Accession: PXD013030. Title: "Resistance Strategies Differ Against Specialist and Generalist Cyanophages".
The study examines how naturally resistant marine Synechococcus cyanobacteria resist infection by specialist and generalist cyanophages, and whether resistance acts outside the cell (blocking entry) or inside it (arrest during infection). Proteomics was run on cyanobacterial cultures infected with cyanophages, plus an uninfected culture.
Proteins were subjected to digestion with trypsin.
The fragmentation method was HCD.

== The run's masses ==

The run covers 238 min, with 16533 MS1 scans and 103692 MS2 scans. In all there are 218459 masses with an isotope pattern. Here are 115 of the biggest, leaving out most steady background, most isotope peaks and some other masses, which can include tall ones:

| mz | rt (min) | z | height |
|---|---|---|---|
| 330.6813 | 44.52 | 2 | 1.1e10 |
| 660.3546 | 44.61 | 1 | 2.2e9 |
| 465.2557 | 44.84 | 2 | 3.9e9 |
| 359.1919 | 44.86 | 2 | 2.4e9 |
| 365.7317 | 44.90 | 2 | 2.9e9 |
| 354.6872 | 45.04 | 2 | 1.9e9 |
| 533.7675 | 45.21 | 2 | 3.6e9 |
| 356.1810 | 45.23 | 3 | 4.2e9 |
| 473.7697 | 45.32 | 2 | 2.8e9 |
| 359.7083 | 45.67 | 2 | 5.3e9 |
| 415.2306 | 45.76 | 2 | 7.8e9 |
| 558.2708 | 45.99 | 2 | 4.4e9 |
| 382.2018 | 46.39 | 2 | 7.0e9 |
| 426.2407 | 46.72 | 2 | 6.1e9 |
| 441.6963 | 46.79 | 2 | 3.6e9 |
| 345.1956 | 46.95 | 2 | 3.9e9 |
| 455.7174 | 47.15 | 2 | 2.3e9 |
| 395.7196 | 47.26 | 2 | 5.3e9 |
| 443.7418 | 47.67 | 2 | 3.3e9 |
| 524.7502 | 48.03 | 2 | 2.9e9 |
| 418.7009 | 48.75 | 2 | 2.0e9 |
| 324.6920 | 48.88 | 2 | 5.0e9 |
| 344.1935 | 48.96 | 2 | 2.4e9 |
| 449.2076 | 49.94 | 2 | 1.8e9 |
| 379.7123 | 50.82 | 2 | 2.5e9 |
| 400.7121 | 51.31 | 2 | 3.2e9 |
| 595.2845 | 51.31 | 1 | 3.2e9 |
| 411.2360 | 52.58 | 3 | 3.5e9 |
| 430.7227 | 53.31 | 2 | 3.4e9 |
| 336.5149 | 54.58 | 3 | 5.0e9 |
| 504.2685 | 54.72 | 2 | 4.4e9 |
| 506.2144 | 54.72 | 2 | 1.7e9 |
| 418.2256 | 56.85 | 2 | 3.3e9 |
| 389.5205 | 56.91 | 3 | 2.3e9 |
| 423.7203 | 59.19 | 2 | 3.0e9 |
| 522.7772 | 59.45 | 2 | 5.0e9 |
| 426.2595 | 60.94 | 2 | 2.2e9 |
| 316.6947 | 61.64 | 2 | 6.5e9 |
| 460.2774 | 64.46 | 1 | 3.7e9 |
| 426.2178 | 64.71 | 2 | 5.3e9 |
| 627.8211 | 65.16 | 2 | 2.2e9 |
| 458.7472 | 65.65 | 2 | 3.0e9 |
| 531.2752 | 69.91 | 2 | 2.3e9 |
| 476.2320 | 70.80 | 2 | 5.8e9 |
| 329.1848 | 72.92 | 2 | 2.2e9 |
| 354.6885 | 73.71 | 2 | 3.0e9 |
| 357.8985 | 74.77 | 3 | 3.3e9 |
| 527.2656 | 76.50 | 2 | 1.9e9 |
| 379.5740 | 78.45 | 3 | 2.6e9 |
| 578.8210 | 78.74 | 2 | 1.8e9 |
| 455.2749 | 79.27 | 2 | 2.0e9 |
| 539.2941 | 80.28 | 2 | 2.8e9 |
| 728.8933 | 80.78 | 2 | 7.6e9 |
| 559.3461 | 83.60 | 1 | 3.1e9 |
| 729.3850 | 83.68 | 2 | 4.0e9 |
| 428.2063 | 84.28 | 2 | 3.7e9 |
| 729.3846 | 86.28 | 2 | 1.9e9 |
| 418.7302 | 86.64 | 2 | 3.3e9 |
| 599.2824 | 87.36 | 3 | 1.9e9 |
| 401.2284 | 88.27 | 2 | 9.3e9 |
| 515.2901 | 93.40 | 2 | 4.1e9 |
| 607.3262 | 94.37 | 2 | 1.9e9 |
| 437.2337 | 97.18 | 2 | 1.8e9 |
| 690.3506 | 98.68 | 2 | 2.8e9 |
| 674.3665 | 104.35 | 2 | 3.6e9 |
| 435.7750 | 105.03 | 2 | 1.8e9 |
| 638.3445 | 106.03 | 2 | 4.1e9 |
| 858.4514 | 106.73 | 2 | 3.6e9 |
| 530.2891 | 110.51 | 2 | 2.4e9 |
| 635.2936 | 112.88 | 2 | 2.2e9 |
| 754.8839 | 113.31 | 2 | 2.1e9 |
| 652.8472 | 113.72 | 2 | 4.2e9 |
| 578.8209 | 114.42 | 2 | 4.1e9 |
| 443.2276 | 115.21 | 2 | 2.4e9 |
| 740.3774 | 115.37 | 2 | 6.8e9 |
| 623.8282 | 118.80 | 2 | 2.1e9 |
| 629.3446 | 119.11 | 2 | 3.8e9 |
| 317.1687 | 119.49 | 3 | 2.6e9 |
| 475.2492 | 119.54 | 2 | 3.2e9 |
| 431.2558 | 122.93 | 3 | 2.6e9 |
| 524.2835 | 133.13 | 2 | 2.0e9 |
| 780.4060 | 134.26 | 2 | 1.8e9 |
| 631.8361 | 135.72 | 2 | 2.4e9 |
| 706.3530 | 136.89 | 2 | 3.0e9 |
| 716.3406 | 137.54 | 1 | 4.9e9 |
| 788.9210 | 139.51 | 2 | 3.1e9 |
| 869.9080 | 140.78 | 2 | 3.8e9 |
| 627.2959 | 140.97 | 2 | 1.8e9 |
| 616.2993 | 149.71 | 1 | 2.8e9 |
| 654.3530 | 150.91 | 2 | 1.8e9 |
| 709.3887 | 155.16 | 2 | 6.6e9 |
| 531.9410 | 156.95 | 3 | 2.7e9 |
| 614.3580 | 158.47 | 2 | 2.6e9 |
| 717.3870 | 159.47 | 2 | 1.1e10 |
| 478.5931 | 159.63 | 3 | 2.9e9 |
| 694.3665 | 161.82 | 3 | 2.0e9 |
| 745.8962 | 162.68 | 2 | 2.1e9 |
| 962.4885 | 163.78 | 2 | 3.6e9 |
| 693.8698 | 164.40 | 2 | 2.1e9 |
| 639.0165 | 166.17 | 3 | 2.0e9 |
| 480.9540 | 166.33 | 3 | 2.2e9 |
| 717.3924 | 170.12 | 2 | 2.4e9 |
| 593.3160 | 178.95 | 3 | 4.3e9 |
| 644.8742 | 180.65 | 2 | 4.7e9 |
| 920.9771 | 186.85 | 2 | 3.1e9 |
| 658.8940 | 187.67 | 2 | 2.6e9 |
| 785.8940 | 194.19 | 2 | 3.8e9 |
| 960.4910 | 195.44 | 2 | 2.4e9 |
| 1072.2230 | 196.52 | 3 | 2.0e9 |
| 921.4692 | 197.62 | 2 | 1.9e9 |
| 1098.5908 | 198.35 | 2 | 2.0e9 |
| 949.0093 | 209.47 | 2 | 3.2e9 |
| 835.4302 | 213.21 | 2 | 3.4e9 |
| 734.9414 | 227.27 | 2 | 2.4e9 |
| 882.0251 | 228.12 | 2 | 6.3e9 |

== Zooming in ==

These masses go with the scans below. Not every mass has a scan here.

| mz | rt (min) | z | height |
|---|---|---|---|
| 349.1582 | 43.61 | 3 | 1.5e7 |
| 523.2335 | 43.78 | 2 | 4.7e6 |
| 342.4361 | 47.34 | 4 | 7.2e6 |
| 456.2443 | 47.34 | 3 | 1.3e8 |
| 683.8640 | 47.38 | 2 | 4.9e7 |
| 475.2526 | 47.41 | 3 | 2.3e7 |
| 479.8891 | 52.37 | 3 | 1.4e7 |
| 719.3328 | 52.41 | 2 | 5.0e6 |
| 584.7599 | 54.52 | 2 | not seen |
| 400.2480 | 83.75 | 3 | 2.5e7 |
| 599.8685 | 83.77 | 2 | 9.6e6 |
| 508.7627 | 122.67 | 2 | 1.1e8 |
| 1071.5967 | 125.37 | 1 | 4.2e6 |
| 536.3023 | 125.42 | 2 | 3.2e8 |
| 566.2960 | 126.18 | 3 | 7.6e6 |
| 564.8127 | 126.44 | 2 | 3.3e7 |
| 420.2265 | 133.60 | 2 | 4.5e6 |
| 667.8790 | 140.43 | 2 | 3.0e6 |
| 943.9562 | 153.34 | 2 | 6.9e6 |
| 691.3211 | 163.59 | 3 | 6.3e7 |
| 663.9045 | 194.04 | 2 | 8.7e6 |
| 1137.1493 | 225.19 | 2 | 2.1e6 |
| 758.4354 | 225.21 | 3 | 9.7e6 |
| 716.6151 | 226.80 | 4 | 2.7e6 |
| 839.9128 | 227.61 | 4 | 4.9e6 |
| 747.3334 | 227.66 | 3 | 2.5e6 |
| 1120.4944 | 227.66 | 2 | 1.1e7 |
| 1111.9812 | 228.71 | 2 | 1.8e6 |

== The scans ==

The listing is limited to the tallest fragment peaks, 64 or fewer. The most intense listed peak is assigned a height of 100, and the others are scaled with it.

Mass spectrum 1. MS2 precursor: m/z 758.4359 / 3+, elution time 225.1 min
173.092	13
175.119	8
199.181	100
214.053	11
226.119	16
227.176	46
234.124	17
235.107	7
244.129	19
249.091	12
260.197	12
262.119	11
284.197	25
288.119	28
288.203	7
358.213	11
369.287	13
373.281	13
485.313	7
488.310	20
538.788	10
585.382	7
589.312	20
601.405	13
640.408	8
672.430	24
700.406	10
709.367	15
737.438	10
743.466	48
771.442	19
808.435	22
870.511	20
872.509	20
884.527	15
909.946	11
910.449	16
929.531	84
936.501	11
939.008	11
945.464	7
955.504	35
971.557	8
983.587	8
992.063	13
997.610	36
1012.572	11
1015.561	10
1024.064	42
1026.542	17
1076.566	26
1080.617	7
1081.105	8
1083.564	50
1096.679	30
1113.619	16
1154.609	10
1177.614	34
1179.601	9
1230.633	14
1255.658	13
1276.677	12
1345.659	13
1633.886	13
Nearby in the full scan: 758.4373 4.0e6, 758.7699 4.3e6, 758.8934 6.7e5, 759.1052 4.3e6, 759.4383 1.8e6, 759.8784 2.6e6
Peaks accounted for: y2+ at 260.197, y3+ at 373.281, y4+ at 488.310, y6+ at 672.430, y7+ at 743.466, y8+ at 872.509, y9+ at 929.531, y10+ at 1076.566, y10++ at 538.788, y11+ at 1177.614, y11++ at 589.312, y12+ at 1276.677, y15+ at 1633.886, y17++ at 939.008, y19++ at 1024.064, b2+ at 227.176, b3+ at 284.197, b6+ at 640.408, b8+ at 884.527, b9+ at 997.610, b10+ at 1096.679, y10-CH4SO+ at 1012.572, y11-CH4SO+ at 1113.619, y15-H2O++ at 808.435, y19-CH4SO++ at 992.063, a2+ at 199.181, internal-DK at 244.129, internal-TM[+15.9949] at 249.091, internal-PFL at 358.213
Putative peptide: LLGIDKPFLVTM[+15.9949]GEAAIDLLK
Reliability: very strong, 99%

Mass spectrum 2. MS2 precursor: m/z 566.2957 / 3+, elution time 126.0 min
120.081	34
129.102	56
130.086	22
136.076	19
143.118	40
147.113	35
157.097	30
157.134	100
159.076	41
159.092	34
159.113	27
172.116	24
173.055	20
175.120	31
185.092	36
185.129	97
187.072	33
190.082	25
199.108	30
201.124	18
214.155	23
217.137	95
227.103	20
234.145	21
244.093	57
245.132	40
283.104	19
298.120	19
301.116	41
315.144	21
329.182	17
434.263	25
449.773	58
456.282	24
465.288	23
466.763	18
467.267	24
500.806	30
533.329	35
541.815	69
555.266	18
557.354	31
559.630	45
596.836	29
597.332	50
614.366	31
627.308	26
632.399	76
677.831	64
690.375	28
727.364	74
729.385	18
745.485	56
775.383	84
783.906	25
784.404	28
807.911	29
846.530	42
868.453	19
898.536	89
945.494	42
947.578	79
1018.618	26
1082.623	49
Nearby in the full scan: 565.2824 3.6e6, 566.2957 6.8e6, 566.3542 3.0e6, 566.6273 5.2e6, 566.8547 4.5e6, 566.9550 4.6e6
Peaks accounted for: y1+ at 147.113, y8+ at 898.536, y8++ at 449.773, y10+ at 1082.623, y10++ at 541.815, b2+ at 173.055, b3+ at 301.116, y1-H2O+ at 129.102, y1-NH3+ at 130.086, y11-H2O++ at 596.836, y11-NH3++ at 597.332, y12-NH3++ at 690.375, b3-H2O+ at 283.104, immonium W at 159.092
Putative peptide: N[+0.9840]GQWQPSPGNELLKK
Reliability: moderate, 75%

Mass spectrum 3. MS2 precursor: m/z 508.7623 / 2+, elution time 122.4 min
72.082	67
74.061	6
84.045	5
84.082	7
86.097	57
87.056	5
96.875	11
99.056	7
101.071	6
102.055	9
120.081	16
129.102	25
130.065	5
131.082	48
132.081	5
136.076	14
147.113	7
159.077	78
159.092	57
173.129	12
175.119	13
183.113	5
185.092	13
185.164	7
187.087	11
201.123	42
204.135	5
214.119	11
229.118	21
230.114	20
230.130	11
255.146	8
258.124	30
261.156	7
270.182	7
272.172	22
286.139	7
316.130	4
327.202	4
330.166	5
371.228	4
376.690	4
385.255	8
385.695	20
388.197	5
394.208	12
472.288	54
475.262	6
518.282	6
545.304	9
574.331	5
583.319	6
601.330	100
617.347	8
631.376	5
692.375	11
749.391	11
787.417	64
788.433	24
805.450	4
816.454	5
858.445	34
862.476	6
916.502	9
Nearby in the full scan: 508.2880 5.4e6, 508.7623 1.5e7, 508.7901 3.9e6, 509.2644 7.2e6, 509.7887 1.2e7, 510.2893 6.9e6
Peaks accounted for: y1+ at 175.119, y2+ at 272.172, y3+ at 385.255, y4+ at 472.288, y5+ at 601.330, y6+ at 787.417, y6++ at 394.208, y7+ at 858.445, b2+ at 159.077, b3+ at 230.114, y2-NH3+ at 255.146, y5-H2O+ at 583.319, y6-NH3++ at 385.695, a2+ at 131.082, internal-SL-CO at 173.129, internal-SL-H2O at 183.113, internal-SL at 201.123, internal-AW-CO at 230.130, internal-AW at 258.124, internal-WE at 316.130, internal-ESL at 330.166, immonium E-H2O at 84.045, immonium L/I at 86.097, immonium E at 102.055, immonium W at 159.092
Putative peptide: SAAWESLPR
Reliability: very strong, 99%

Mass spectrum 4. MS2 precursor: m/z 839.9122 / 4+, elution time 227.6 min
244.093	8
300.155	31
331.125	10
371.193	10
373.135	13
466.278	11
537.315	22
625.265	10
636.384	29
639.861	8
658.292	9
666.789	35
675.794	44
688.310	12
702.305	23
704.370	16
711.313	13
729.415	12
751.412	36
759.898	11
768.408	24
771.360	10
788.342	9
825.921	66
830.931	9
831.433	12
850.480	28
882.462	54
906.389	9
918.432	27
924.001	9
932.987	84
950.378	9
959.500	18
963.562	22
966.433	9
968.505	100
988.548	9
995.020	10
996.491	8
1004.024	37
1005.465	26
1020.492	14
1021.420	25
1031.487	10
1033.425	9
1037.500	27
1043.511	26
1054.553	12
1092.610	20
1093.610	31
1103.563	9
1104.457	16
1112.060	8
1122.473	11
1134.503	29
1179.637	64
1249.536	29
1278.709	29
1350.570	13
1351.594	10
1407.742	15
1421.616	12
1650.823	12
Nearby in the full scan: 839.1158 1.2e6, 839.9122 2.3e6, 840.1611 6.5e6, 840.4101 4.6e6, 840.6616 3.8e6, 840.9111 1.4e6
Peaks accounted for: y3+ at 466.278, y4+ at 537.315, y5+ at 636.384, y6+ at 751.412, y7+ at 850.480, y8+ at 963.562, y9+ at 1092.610, y10+ at 1179.637, y11+ at 1278.709, y11++ at 639.861, y12+ at 1407.742, y13++ at 768.408, y14+ at 1650.823, y14++ at 825.921, y15++ at 882.462, y16++ at 932.987, y17++ at 968.505, y18++ at 1004.024, y19++ at 1054.553, y20++ at 1112.060, y28+++ at 1043.511, b3+ at 300.155, b4+ at 371.193, b7+ at 771.360, b8+ at 918.432, b9+ at 1005.465, b10+ at 1134.503, b11+ at 1249.536, b11++ at 625.265, b12+ at 1350.570, b12++ at 675.794, b13+ at 1421.616, b13++ at 711.313, y13-NH3++ at 759.898, y17-H2O++ at 959.500, y18-H2O++ at 995.020, b12-H2O++ at 666.789, b13-H2O++ at 702.305, b15-H2O++ at 788.342, b18-H2O++ at 966.433, internal-DQ at 244.093, internal-DQE at 373.135
Putative peptide: DIAAERDFSEDTAATIDQEVSELVDVAYKR
Reliability: very strong, 99%

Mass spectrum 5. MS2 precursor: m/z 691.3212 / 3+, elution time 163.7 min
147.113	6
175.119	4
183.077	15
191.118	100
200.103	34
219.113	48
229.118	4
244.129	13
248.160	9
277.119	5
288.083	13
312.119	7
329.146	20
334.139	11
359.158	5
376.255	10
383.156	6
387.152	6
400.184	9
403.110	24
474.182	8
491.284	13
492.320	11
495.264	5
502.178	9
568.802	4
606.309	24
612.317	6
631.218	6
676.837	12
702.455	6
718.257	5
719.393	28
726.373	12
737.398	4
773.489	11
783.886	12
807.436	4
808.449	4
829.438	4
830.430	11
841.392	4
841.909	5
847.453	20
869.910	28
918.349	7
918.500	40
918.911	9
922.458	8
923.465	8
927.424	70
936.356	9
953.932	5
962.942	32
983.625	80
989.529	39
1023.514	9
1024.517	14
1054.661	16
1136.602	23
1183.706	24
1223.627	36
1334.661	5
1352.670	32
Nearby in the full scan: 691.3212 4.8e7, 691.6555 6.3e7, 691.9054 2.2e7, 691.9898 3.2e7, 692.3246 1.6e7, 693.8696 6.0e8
Peaks accounted for: y1+ at 147.113, y2+ at 248.160, y3+ at 376.255, y4+ at 491.284, y5+ at 606.309, y6+ at 719.393, y7+ at 847.453, y9+ at 989.529, y9++ at 495.264, y10+ at 1136.602, y10++ at 568.802, y11+ at 1223.627, y11++ at 612.317, y12+ at 1352.670, y12++ at 676.837, y13++ at 726.373, y14++ at 783.886, y15++ at 841.392, y16++ at 869.910, y17++ at 927.424, y18++ at 962.942, b2+ at 219.113, b3+ at 334.139, b9+ at 936.356, y7-H2O+ at 829.438, y7-NH3+ at 830.430, y12-H2O+ at 1334.661, y17-NH3++ at 918.911, y18-H2O++ at 953.932, b9-H2O+ at 918.349, a2+ at 191.118, internal-AQ at 200.103, internal-VE at 229.118, internal-DGD at 288.083, internal-DDK at 359.158, internal-GDDV at 387.152, internal-DGDD at 403.110
Putative peptide: FADGDDVESFAAQIDDKTK
Reliability: very strong, 99%
Likely co-fragmented peptide: SGVLTDAAFTELR (2+), giving y1+ at 175.119, b3+ at 244.129, y7+ at 807.436, y8+ at 922.458, y9+ at 1023.514

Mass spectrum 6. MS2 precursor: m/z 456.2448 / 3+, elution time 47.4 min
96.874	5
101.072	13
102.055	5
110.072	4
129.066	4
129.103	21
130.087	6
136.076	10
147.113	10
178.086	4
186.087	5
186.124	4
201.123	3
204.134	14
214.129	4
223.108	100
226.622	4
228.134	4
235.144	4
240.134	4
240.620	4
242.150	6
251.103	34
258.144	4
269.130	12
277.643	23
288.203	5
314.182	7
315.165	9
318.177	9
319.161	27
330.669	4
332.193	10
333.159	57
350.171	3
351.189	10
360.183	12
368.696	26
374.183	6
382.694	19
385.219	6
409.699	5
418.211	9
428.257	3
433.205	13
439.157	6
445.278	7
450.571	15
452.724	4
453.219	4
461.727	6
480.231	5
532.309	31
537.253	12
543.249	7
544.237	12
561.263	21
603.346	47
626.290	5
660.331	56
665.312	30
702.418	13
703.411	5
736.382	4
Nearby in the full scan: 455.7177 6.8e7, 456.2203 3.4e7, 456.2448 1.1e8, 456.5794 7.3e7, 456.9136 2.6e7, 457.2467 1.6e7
Peaks accounted for: y1+ at 147.113, y2+ at 204.134, y3+ at 332.193, y4+ at 445.278, y5+ at 532.309, y6+ at 603.346, y7+ at 702.418, b2+ at 214.129, b3+ at 351.189, b4+ at 480.231, b4++ at 240.620, b5+ at 537.253, b5++ at 269.130, b6+ at 665.312, b6++ at 333.159, b7++ at 382.694, b8++ at 418.211, b9++ at 461.727, y1-H2O+ at 129.103, y1-NH3+ at 130.087, y2-H2O+ at 186.124, y3-H2O+ at 314.182, y3-NH3+ at 315.165, y5-NH3++ at 258.144, b7-NH3++ at 374.183, b8-NH3++ at 409.699, b9-H2O++ at 452.724, b9-NH3++ at 453.219, precursor-NH3+++ at 450.571, internal-GQ at 186.087, internal-SL at 201.123, internal-QV at 228.134, internal-LQ at 242.150, immonium Q at 101.072, immonium E at 102.055, immonium H at 110.072
Putative peptide: GRHEGQVASLQGK
Reliability: very strong, 99%
Likely co-fragmented peptide: SYVQDGNK (2+), giving b2+ at 251.103, y3+ at 318.177, b3+ at 350.171, y4+ at 433.205, y5+ at 561.263, y6+ at 660.331

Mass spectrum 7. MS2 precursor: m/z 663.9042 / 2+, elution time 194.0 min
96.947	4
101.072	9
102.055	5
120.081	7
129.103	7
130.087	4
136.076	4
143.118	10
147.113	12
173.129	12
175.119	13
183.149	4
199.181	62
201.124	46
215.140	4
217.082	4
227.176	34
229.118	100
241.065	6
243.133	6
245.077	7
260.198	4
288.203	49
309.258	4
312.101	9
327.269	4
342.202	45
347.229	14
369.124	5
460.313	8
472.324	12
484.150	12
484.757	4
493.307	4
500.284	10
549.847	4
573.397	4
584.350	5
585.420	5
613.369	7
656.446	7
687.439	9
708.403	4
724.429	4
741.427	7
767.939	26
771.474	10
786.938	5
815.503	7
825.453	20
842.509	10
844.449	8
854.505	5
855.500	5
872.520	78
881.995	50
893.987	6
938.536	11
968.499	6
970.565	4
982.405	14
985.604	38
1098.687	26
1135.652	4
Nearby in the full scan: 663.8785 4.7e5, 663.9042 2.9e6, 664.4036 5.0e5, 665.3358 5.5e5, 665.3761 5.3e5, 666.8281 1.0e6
Peaks accounted for: y1+ at 147.113, y2+ at 260.198, y3+ at 347.229, y4+ at 460.313, y5+ at 573.397, y6+ at 687.439, y7+ at 815.503, y8+ at 872.520, y9+ at 985.604, y9++ at 493.307, y10+ at 1098.687, y10++ at 549.847, b2+ at 229.118, b3+ at 342.202, y1-H2O+ at 129.103, y1-NH3+ at 130.087, y8-H2O+ at 854.505, y8-NH3+ at 855.500, a2+ at 201.124, internal-EL-CO at 215.140, internal-EL at 243.133, immonium Q at 101.072, immonium E at 102.055
Putative peptide: VELLGQNLLSLK
Reliability: very strong, 99%
Likely co-fragmented peptide: ILLDGRPIEQLQLPDLR (3+), giving y1+ at 175.119, b2+ at 227.176, y2+ at 288.203, y4+ at 500.284, y5+ at 613.369, y6+ at 741.427, b10+ at 1135.652

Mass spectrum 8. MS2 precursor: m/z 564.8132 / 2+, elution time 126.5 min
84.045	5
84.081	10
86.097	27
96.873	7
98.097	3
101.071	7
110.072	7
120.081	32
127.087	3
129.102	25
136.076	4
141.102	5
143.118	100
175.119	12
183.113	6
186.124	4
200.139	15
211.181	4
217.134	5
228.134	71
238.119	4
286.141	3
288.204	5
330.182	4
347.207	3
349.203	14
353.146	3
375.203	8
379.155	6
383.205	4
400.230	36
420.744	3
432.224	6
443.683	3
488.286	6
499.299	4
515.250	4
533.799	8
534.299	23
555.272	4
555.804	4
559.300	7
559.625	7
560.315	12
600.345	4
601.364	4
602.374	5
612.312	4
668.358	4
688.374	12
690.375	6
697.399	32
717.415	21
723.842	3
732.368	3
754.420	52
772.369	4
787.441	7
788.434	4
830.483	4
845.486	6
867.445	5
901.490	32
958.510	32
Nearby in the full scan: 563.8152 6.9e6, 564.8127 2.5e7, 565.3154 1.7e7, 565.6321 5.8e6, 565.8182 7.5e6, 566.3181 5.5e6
Peaks accounted for: y1+ at 175.119, y4+ at 400.230, y5+ at 499.299, y6+ at 600.345, y7+ at 697.399, y7++ at 349.203, y8+ at 754.420, y9+ at 901.490, y10+ at 958.510, b2+ at 228.134, b3+ at 375.203, b4+ at 432.224, y4-NH3+ at 383.205, b6-H2O+ at 612.312, a1+ at 143.118, a2+ at 200.139, a3+ at 347.207, precursor-H2O++ at 555.804, immonium L/I at 86.097, immonium F at 120.081
Putative peptide: [+57.0215]-LGFGPTVPGAR
Reliability: strong, 85%

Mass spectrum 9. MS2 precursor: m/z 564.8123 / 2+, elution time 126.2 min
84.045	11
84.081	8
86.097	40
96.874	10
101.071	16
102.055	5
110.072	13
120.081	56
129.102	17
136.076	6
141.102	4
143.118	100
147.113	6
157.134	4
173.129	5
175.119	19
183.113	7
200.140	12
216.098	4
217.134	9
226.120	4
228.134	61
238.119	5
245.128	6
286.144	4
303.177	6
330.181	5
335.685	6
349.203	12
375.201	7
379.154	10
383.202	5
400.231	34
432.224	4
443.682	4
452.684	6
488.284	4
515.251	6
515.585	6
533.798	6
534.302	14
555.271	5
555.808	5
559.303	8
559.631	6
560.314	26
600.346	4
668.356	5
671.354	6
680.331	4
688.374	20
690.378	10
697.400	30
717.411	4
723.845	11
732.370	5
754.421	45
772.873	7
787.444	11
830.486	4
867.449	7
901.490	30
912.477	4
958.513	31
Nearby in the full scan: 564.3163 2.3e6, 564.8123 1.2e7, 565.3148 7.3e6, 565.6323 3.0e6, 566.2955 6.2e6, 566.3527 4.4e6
The same precursor as scan 8 and at about the same time. The peaks in common include scan 8's y1+, y4+, y6+, y7+, y7++, y8+, y9+ and y10+.
Peaks accounted for: y1+ at 175.119, y3+ at 303.177, y4+ at 400.231, y6+ at 600.346, y7+ at 697.400, y7++ at 349.203, y8+ at 754.421, y9+ at 901.490, y10+ at 958.513, b2+ at 228.134, b3+ at 375.201, b4+ at 432.224, y4-NH3+ at 383.202, a1+ at 143.118, a2+ at 200.140, precursor-H2O++ at 555.808, internal-PGA at 226.120, immonium L/I at 86.097, immonium F at 120.081
Putative peptide: [+57.0215]-LGFGPTVPGAR
Reliability: strong, 85%

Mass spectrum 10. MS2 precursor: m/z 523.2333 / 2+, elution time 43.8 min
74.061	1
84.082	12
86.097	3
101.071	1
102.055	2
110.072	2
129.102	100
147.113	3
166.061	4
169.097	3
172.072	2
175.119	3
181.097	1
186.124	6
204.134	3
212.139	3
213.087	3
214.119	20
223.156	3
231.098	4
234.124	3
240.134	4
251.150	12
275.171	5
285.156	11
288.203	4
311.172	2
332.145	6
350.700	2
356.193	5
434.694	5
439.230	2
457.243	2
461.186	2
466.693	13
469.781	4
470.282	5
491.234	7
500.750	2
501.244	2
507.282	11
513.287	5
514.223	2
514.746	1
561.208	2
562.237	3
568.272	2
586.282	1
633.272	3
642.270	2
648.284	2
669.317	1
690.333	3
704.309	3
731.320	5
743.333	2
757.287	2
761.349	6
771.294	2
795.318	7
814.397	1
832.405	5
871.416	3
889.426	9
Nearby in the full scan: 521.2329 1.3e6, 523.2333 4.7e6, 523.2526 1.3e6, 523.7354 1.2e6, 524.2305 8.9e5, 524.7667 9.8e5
Peaks accounted for: y1+ at 147.113, y2+ at 204.134, y3+ at 275.171, y6+ at 648.284, y7+ at 795.318, y8++ at 466.693, b2+ at 251.150, b6+ at 771.294, y1-H2O+ at 129.102, y2-H2O+ at 186.124, y7-CH4SO+ at 731.320, y8-CH4SO++ at 434.694, a2+ at 223.156, precursor-CH4SO++ at 491.234, immonium K-NH3 at 84.082, immonium L/I at 86.097, immonium E at 102.055, immonium H at 110.072
Putative peptide: LHM[+15.9949]EEDAGK
Reliability: very strong, 99%

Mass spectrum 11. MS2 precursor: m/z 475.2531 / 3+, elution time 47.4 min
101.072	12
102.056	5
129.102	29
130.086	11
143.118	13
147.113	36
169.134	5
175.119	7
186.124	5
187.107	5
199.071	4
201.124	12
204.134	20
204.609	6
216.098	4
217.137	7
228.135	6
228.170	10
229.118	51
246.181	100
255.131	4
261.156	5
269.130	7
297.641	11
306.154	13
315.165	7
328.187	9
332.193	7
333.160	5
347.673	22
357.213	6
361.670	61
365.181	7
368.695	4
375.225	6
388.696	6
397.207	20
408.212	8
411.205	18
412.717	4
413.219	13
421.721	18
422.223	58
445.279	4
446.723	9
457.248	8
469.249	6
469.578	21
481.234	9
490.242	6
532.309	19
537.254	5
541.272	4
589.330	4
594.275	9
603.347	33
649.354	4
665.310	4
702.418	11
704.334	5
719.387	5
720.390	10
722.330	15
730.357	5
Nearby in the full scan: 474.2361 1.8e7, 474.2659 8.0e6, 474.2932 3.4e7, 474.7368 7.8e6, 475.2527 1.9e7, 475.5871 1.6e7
Peaks accounted for: y1+ at 147.113, y2+ at 204.134, y3+ at 332.193, y4+ at 445.279, y5+ at 532.309, y6+ at 603.347, y7+ at 702.418, b3+ at 408.212, b3++ at 204.609, b4+ at 537.254, b4++ at 269.130, b5+ at 594.275, b5++ at 297.641, b6+ at 722.330, b6++ at 361.670, b7++ at 411.205, b8++ at 446.723, b9++ at 490.242, y1-H2O+ at 129.102, y1-NH3+ at 130.086, y2-H2O+ at 186.124, y2-NH3+ at 187.107, y3-NH3+ at 315.165, b9-H2O++ at 481.234, precursor-H2O+++ at 469.249, precursor-NH3+++ at 469.578, internal-SL at 201.124, internal-QV at 228.135, immonium Q at 101.072, immonium E at 102.056
Putative peptide: GRH[+57.0215]EGQVASLQGK
Reliability: very weak, 35%
Also possible: [+57.0215]-GRHEGQVASLQGK (very weak, 35%)
Too few site-determining ions to place the modification firmly.

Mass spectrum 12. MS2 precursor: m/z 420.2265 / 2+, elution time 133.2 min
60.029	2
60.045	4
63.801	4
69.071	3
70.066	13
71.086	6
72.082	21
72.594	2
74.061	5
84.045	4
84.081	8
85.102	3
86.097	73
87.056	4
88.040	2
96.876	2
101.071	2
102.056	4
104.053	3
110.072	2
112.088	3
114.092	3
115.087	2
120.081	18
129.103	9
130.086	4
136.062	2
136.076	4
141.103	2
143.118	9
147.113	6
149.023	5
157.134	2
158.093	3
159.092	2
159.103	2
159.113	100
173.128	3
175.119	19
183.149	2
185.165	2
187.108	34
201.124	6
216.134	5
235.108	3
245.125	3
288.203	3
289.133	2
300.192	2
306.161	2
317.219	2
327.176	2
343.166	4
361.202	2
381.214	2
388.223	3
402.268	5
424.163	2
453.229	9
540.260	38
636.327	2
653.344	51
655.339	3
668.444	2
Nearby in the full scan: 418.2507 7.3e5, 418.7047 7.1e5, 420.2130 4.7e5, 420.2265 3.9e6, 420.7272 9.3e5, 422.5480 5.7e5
Peaks accounted for: y1+ at 175.119, y2+ at 306.161, y3+ at 453.229, y4+ at 540.260, y5+ at 653.344, y5++ at 327.176, b2+ at 187.108, b3+ at 300.192, y1-NH3+ at 158.093, y2-NH3+ at 289.133, a1+ at 60.045, a2+ at 159.113, internal-IS-CO at 173.128, internal-IS at 201.124, internal-SF at 235.108, immonium V at 72.082, immonium L/I at 86.097, immonium M at 104.053, immonium R-NH3 at 112.088, immonium F at 120.081
Putative peptide: SVISFMR
Reliability: strong, 95%

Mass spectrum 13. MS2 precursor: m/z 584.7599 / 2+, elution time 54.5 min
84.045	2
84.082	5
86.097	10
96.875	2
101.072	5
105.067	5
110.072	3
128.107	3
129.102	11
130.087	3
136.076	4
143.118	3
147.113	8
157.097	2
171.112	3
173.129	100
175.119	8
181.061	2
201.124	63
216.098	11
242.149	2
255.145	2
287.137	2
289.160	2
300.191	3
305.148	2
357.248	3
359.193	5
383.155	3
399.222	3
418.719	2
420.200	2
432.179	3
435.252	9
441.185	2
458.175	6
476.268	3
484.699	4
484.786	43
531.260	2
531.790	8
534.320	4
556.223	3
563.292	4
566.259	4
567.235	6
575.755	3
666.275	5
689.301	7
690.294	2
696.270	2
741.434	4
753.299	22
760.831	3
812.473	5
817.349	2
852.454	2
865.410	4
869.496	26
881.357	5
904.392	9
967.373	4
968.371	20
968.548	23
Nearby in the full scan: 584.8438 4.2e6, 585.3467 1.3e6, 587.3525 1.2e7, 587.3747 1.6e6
Peaks accounted for: y1+ at 175.119, y2+ at 289.160, y3+ at 420.200, y4+ at 567.235, y5+ at 696.270, y6+ at 753.299, y7+ at 881.357, y7++ at 441.185, y8++ at 484.699, b2+ at 201.124, y6-CH4SO+ at 689.301, y7-H2O++ at 432.179, y8-CH4SO+ at 904.392, a2+ at 173.129, precursor-H2O++ at 575.755, internal-SQ at 216.098, immonium E-H2O at 84.045, immonium L/I at 86.097, immonium Q at 101.072
Putative peptide: SISQGEM[+15.9949]MNR
Reliability: strong, 90%
Also possible: SISQGEMM[+15.9949]NR (very weak, 5%)
Too few site-determining ions to place the modification firmly.
Likely co-fragmented peptide: TVVGANNRPLK (2+), giving y1+ at 147.113, b3+ at 300.191, y3+ at 357.248, y6+ at 741.434, y7+ at 812.473, y8+ at 869.496

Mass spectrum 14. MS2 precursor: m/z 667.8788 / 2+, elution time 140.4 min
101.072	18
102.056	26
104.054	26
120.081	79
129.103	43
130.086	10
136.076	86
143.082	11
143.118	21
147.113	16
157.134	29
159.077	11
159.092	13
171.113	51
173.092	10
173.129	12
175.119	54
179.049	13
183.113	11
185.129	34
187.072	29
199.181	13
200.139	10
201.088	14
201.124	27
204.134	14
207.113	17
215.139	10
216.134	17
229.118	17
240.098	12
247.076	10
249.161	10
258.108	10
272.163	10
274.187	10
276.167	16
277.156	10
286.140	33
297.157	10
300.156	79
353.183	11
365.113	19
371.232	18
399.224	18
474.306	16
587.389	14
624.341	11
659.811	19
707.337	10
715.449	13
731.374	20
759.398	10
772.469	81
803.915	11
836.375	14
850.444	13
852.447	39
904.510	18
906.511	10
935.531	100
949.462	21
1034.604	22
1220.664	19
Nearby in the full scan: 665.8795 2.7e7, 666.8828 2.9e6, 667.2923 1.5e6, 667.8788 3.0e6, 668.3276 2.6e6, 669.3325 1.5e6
Peaks accounted for: y1+ at 175.119, y2+ at 274.187, y4+ at 474.306, y5+ at 587.389, y6+ at 715.449, y7+ at 772.469, y8+ at 935.531, y9+ at 1034.604, y11+ at 1220.664, b2+ at 171.113, b3+ at 300.156, b4+ at 399.224, a2+ at 143.118, a3+ at 272.163, a4+ at 371.232, internal-GE-CO at 159.077, internal-TV-CO at 173.129, internal-TV-H2O at 183.113, internal-GE at 187.072, internal-TV at 201.124, internal-LT at 215.139, internal-EV at 229.118, internal-GEV at 286.140, immonium Q at 101.072, immonium E at 102.056, immonium Y at 136.076
Putative peptide: IGEVYGQLTVVR with an M+1 precursor
Reliability: very strong, 99%

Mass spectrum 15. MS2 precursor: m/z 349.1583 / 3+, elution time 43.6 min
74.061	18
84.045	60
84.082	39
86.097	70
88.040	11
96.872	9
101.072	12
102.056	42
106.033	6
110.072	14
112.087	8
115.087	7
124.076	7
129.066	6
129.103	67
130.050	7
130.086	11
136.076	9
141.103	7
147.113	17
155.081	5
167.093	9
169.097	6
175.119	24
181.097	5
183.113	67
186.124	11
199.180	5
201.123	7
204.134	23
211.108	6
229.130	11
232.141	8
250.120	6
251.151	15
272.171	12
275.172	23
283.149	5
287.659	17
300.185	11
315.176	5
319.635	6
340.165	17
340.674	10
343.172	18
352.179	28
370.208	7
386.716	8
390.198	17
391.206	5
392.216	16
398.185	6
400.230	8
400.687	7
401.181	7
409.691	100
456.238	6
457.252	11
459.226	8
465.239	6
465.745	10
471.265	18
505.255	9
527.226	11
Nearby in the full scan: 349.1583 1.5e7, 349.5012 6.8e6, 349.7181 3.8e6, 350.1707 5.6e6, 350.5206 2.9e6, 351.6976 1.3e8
Same neutral mass as scan 10, in a different charge state and at about the same time. Shared peaks include that scan's b2+, y1+, y2+ and y3+.
Peaks accounted for: y1+ at 147.113, y1++ at 74.061, y2+ at 204.134, y3+ at 275.172, y4+ at 390.198, b2+ at 251.151, b3+ at 398.185, b4+ at 527.226, y1-H2O+ at 129.103, y1-NH3+ at 130.086, y2-H2O+ at 186.124, b5-H2O++ at 319.635, immonium E-H2O at 84.045, immonium K-NH3 at 84.082, immonium L/I at 86.097, immonium D at 88.040, immonium E at 102.056, immonium H at 110.072
Putative peptide: LHM[+15.9949]EEDAGK
Reliability: very strong, 99%

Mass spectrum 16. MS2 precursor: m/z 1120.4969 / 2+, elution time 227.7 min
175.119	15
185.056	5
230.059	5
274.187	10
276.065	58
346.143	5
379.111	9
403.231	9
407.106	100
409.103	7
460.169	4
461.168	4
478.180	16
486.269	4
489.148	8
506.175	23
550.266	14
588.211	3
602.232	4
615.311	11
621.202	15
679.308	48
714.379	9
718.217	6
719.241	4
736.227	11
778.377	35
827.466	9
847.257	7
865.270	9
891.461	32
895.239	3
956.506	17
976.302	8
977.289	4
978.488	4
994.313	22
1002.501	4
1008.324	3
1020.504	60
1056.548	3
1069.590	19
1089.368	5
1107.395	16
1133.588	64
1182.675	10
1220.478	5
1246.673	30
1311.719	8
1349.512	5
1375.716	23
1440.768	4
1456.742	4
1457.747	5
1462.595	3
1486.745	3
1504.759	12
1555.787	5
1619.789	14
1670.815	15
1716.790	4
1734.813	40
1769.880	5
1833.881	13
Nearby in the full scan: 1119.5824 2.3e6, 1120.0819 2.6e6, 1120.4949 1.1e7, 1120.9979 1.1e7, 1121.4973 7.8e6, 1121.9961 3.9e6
Peaks accounted for: y1+ at 175.119, y2+ at 274.187, y3+ at 403.231, y4+ at 550.266, y5+ at 679.308, y6+ at 778.377, y7+ at 891.461, y8+ at 1020.504, y9+ at 1133.588, y10+ at 1246.673, y11+ at 1375.716, y12+ at 1504.759, y13+ at 1619.789, y14+ at 1734.813, y15+ at 1833.881, b2+ at 276.065, b3+ at 407.106, b4+ at 506.175, b5+ at 621.202, b6+ at 736.227, b7+ at 865.270, b8+ at 994.313, b9+ at 1107.395, b10+ at 1220.478, y4-CH4SO+ at 486.269, y5-CH4SO+ at 615.311, y6-CH4SO+ at 714.379, y7-CH4SO+ at 827.466, y8-CH4SO+ at 956.506, y8-H2O+ at 1002.501, y9-CH4SO+ at 1069.590, y10-CH4SO+ at 1182.675, y11-CH4SO+ at 1311.719, y12-CH4SO+ at 1440.768, y12-H2O+ at 1486.745, y13-CH4SO+ at 1555.787, y14-CH4SO+ at 1670.815, y14-H2O+ at 1716.790, y15-CH4SO+ at 1769.880, b6-H2O+ at 718.217, b7-H2O+ at 847.257, b8-H2O+ at 976.302, a3+ at 379.111, a4+ at 478.180, internal-DMV at 346.143, internal-DMVD at 461.168, internal-DDEE at 489.148
Putative peptide: C[+57.0215]DMVDDEEIIELVEM[+15.9949]EVR
Reliability: very strong, 99%

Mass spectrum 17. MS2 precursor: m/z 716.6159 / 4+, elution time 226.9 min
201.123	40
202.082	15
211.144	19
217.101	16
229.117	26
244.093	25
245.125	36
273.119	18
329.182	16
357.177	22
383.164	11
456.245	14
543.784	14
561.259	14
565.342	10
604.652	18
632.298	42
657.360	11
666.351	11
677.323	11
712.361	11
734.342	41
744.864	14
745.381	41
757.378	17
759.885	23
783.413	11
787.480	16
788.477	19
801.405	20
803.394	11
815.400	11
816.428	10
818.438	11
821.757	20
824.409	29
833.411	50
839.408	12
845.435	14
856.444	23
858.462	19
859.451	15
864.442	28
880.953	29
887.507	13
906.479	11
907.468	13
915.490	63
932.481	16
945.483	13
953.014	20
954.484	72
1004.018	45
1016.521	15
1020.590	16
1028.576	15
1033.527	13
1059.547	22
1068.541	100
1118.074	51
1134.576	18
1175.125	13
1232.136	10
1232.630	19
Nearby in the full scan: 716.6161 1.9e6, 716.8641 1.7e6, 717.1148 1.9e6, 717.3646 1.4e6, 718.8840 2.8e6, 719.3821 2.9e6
Peaks accounted for: y4+ at 561.259, y5+ at 632.298, y6+ at 745.381, y7+ at 858.462, y8+ at 915.490, y9+ at 1028.576, y13++ at 759.885, y14++ at 824.409, y15++ at 880.953, y16++ at 954.484, y17++ at 1004.018, y18++ at 1068.541, y19++ at 1118.074, y20+++ at 783.413, y21++ at 1232.136, y21+++ at 821.757, y22+++ at 845.435, y23+++ at 864.442, b3+ at 202.082, b4+ at 273.119, y14-H2O++ at 815.400, y16-H2O++ at 945.483, b6-H2O+ at 383.164, a4+ at 245.125, precursor-NH3++++ at 712.361, internal-DL-CO at 201.123, internal-DL at 229.117, internal-GAD at 244.093, internal-GADL at 357.177, y21++ M+1 at 1232.630
Putative peptide: GSGAGADLVEVFLEHTDHLGLLAEQER
Reliability: very strong, 99%

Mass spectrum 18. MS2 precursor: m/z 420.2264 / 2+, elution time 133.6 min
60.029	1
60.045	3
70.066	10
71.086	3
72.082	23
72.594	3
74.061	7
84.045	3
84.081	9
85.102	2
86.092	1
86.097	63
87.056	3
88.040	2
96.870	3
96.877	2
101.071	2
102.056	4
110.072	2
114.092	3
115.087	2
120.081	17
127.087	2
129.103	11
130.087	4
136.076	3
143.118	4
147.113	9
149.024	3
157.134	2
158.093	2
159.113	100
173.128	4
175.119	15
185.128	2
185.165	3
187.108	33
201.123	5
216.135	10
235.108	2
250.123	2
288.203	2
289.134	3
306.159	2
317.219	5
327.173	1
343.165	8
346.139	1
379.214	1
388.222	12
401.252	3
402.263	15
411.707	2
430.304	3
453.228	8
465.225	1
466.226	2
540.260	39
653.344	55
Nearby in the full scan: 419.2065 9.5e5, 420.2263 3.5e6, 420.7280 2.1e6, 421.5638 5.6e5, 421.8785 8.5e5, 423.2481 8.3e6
Same precursor as scan 12 and at about the same time. The peaks in common include scan 12's b2+, y1+, y2+, y3+, y4+, y5+ and y5++.
Peaks accounted for: y1+ at 175.119, y2+ at 306.159, y3+ at 453.228, y4+ at 540.260, y5+ at 653.344, y5++ at 327.173, b2+ at 187.108, y1-NH3+ at 158.093, y2-NH3+ at 289.134, a1+ at 60.045, a2+ at 159.113, internal-IS-CO at 173.128, internal-IS at 201.123, internal-SF at 235.108, immonium V at 72.082, immonium L/I at 86.097, immonium F at 120.081
Putative peptide: SVISFMR
Reliability: very strong, 98%

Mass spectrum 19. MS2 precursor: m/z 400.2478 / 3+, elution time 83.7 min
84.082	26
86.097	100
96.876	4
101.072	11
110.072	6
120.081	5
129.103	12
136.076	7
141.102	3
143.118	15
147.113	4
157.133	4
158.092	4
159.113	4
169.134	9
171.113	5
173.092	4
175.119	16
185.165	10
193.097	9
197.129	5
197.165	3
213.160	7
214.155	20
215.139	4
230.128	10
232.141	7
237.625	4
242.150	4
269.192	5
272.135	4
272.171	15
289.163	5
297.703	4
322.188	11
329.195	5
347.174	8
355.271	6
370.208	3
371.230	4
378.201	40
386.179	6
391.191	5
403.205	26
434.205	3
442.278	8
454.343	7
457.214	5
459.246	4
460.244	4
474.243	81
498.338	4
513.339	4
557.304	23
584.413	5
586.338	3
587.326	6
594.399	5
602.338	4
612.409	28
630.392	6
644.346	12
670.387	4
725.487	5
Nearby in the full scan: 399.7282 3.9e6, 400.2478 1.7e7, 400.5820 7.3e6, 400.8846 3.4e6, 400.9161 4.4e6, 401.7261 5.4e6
Peaks accounted for: y1+ at 175.119, y2+ at 289.163, y3+ at 403.205, y4+ at 474.243, y4++ at 237.625, y5+ at 587.326, y6+ at 644.346, b3+ at 355.271, b4+ at 454.343, b6+ at 612.409, b7+ at 725.487, y1-NH3+ at 158.092, y2-NH3+ at 272.135, y3-NH3+ at 386.179, y4-NH3+ at 457.214, b3-H2O++ at 169.134, b5-H2O++ at 269.192, b6-H2O+ at 594.399, b6-H2O++ at 297.703, a6+ at 584.413, internal-GI-CO at 143.118, internal-GI at 171.113, internal-LV-CO at 185.165, internal-LV at 213.160, internal-GIA at 242.150, internal-LVTG at 371.230, immonium K-NH3 at 84.082, immonium L/I at 86.097
Putative peptide: KILVTGIANNR
Reliability: very strong, 99%

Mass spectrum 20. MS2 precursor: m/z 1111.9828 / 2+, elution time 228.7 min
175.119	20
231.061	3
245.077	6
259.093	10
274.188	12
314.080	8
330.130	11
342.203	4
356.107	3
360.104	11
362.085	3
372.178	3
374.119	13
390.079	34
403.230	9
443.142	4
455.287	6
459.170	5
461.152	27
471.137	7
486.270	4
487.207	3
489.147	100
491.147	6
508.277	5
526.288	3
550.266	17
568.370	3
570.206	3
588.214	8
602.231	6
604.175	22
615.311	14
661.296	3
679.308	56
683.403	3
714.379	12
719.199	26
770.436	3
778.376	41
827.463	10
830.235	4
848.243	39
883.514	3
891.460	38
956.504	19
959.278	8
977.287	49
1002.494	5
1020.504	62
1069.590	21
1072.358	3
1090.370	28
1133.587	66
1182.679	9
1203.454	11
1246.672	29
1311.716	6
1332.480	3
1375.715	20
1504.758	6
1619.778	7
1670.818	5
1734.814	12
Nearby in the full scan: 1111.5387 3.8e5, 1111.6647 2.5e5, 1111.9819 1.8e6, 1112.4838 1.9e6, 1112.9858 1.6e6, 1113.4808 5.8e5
Relative to scan 16, the neutral mass is about 17.03 Da lighter. Shared peaks include scan 16's y7+, y8+, y9+, y10+, y11+, y12+, y13+ and y14+. Shifted by that mass: that scan's b3+ to 390.079, b4+ to 489.147, b5+ to 604.175, b6+ to 719.199, b7+ to 848.243.
Peaks accounted for: y1+ at 175.119, y2+ at 274.188, y3+ at 403.230, y4+ at 550.266, y5+ at 679.308, y6+ at 778.376, y7+ at 891.460, y8+ at 1020.504, y9+ at 1133.587, y10+ at 1246.672, y11+ at 1375.715, y12+ at 1504.758, y13+ at 1619.778, y14+ at 1734.814, b3+ at 390.079, b4+ at 489.147, b5+ at 604.175, b6+ at 719.199, b7+ at 848.243, b8+ at 977.287, b9+ at 1090.370, b10+ at 1203.454, y4-CH4SO+ at 486.270, y5-CH4SO+ at 615.311, y5-H2O+ at 661.296, y6-CH4SO+ at 714.379, y7-CH4SO+ at 827.463, y8-CH4SO+ at 956.504, y8-H2O+ at 1002.494, y9-CH4SO+ at 1069.590, y10-CH4SO+ at 1182.679, y11-CH4SO+ at 1311.716, y14-CH4SO+ at 1670.818, b4-H2O+ at 471.137, b7-H2O+ at 830.235, b8-H2O+ at 959.278, b9-H2O+ at 1072.358, a3+ at 362.085, a4+ at 461.152, internal-DD at 231.061, internal-DE at 245.077, internal-EE at 259.093, internal-VDD at 330.130, internal-ELV at 342.203, internal-DEE-H2O at 356.107, internal-DDE at 360.104, internal-EEI at 372.178, internal-DEE at 374.119, internal-IELV at 455.287, internal-VDDE at 459.170, internal-DEEI at 487.207
Putative peptide: C[+39.9949]DMVDDEEIIELVEM[+15.9949]EVR
Reliability: moderate, 70%

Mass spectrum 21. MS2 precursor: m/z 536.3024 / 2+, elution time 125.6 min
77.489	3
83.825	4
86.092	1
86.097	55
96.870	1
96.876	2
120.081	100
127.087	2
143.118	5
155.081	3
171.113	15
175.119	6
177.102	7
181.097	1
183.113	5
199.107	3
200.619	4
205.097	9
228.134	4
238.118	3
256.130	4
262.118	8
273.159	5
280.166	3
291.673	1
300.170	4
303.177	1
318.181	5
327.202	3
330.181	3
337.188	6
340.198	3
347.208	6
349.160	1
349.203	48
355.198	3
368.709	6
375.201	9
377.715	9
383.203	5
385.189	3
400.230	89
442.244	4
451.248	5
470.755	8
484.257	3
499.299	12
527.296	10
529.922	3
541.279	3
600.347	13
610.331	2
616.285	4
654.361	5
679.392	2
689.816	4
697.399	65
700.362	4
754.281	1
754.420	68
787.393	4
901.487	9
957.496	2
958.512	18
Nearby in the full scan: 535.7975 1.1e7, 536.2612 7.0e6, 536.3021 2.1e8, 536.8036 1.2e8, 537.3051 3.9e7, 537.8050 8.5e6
Against scan 9, this peptide measures about 57.02 Da lighter. Shared peaks include that scan's y3+, y4+, y6+, y7+, y7++, y8+, y9+ and y10+. Shifted by that mass: scan 9's b2+ to 171.113, b3+ to 318.181, b4+ to 375.201.
Peaks accounted for: y1+ at 175.119, y3+ at 303.177, y4+ at 400.230, y5+ at 499.299, y6+ at 600.347, y7+ at 697.399, y7++ at 349.203, y8+ at 754.420, y8++ at 377.715, y9+ at 901.487, y9++ at 451.248, y10+ at 958.512, b2+ at 171.113, b3+ at 318.181, b4+ at 375.201, y4-NH3+ at 383.203, y6-H2O++ at 291.673, y7-H2O+ at 679.392, y7-H2O++ at 340.198, y8-H2O++ at 368.709, y9-H2O++ at 442.244, y10-H2O++ at 470.755, b3-H2O+ at 300.170, b7-H2O+ at 654.361, a2+ at 143.118, a4+ at 347.208, precursor-H2O++ at 527.296, internal-GP-CO at 127.087, internal-GP at 155.081, internal-GF-CO at 177.102, internal-PT-H2O at 181.097, internal-PT at 199.107, internal-GF at 205.097, internal-GPT-H2O at 238.118, internal-GPT at 256.130, internal-GFG at 262.118, internal-GPTV at 355.198, immonium L/I at 86.097, immonium F at 120.081
Putative peptide: LGFGPTVPGAR
Reliability: very strong, 99%

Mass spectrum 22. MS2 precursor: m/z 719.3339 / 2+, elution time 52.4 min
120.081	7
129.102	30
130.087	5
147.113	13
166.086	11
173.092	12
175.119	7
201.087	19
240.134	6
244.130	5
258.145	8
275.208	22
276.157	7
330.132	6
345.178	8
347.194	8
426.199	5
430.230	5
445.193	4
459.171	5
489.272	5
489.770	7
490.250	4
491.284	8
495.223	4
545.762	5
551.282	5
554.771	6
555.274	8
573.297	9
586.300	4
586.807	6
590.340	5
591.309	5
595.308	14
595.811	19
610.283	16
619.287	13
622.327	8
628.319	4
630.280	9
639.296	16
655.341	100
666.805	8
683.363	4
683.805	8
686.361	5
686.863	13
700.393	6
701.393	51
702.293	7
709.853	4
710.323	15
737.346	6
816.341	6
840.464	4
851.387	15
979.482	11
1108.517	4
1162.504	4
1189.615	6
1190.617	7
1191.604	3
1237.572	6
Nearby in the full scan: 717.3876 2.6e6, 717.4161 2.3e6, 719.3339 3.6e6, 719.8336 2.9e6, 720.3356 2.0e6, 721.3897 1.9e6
Peaks accounted for: y1+ at 147.113, y2+ at 276.157, y3+ at 347.194, y5+ at 551.282, y6+ at 622.327, y7+ at 737.346, y8+ at 851.387, y8++ at 426.199, y9+ at 979.482, y9++ at 490.250, y10+ at 1108.517, y10++ at 554.771, y11+ at 1237.572, y11++ at 619.287, y12++ at 683.805, b2+ at 201.087, b3+ at 330.132, b4+ at 459.171, b7+ at 816.341, b11+ at 1162.504, y1-H2O+ at 129.102, y1-NH3+ at 130.087, y2-H2O+ at 258.145, y10-H2O++ at 545.762, y11-H2O++ at 610.283, a2+ at 173.092, precursor-H2O++ at 710.323, immonium F at 120.081, y10++ M+1 at 555.274
Putative peptide: AEEEKNDAGFAEK
Reliability: strong, 90%

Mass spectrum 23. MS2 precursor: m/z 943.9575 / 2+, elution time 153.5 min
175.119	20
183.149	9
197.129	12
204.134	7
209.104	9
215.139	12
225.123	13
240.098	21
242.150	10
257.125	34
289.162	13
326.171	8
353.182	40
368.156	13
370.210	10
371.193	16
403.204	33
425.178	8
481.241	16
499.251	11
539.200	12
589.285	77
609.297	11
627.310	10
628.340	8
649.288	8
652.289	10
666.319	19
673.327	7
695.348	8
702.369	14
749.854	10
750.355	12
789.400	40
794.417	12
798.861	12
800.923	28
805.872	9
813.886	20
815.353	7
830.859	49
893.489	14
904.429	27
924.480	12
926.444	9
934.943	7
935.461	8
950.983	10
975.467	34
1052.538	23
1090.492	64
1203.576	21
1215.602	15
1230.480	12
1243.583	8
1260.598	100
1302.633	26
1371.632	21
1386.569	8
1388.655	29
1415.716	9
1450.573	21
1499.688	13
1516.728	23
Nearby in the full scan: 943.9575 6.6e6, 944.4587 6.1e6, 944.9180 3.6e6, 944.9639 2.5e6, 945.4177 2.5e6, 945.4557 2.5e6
Peaks accounted for: y1+ at 175.119, y2+ at 289.162, y3+ at 403.204, y4+ at 589.285, y5+ at 702.369, y6+ at 789.400, y7+ at 904.429, y8+ at 975.467, y9+ at 1090.492, y10+ at 1203.576, y11+ at 1260.598, y12+ at 1388.655, y13+ at 1516.728, b3+ at 371.193, b4+ at 499.251, b5+ at 627.310, y12-NH3+ at 1371.632, y13-NH3+ at 1499.688, y13-H2O++ at 749.854, y14-H2O++ at 813.886, b2-H2O+ at 225.123, b3-H2O+ at 353.182, b4-H2O+ at 481.241, b5-H2O+ at 609.297, b6-H2O+ at 666.319, a2+ at 215.139, precursor-H2O++ at 934.943, internal-LQ at 242.150, internal-QQ at 257.125, internal-LQQ at 370.210, y13-H2O++ M+1 at 750.355
Putative peptide: ELQQQGLDADSIWNNR
Reliability: very strong, 99%

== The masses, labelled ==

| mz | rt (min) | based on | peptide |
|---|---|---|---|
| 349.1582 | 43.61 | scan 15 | LHM[+15.9949]EEDAGK |
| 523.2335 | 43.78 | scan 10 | LHM[+15.9949]EEDAGK |
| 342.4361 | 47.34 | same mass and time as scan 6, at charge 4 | GRHEGQVASLQGK |
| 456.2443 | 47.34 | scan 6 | GRHEGQVASLQGK |
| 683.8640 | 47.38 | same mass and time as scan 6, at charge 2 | GRHEGQVASLQGK |
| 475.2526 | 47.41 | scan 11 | GRH[+57.0215]EGQVASLQGK (only a guess) |
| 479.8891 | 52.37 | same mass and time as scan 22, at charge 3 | AEEEKNDAGFAEK |
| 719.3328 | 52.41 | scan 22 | AEEEKNDAGFAEK |
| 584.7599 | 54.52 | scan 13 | SISQGEM[+15.9949]MNR (site uncertain) |
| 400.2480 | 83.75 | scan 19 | KILVTGIANNR |
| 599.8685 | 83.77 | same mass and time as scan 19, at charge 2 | KILVTGIANNR |
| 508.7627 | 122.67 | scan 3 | SAAWESLPR |
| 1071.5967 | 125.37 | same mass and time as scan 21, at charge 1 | LGFGPTVPGAR |
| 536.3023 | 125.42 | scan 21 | LGFGPTVPGAR |
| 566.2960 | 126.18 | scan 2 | N[+0.9840]GQWQPSPGNELLKK (uncertain) |
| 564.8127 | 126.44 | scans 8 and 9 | [+57.0215]-LGFGPTVPGAR |
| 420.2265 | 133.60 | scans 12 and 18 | SVISFMR |
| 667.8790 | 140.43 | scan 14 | IGEVYGQLTVVR with an M+1 precursor |
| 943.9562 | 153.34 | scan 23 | ELQQQGLDADSIWNNR |
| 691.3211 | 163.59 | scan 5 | FADGDDVESFAAQIDDKTK |
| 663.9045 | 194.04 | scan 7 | VELLGQNLLSLK |
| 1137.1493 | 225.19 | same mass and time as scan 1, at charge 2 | LLGIDKPFLVTM[+15.9949]GEAAIDLLK |
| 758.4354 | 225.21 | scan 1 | LLGIDKPFLVTM[+15.9949]GEAAIDLLK |
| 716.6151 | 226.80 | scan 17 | GSGAGADLVEVFLEHTDHLGLLAEQER |
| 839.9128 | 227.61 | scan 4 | DIAAERDFSEDTAATIDQEVSELVDVAYKR |
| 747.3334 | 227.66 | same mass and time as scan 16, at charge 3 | C[+57.0215]DMVDDEEIIELVEM[+15.9949]EVR |
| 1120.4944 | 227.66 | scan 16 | C[+57.0215]DMVDDEEIIELVEM[+15.9949]EVR |
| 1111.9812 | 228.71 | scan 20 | C[+39.9949]DMVDDEEIIELVEM[+15.9949]EVR (uncertain) |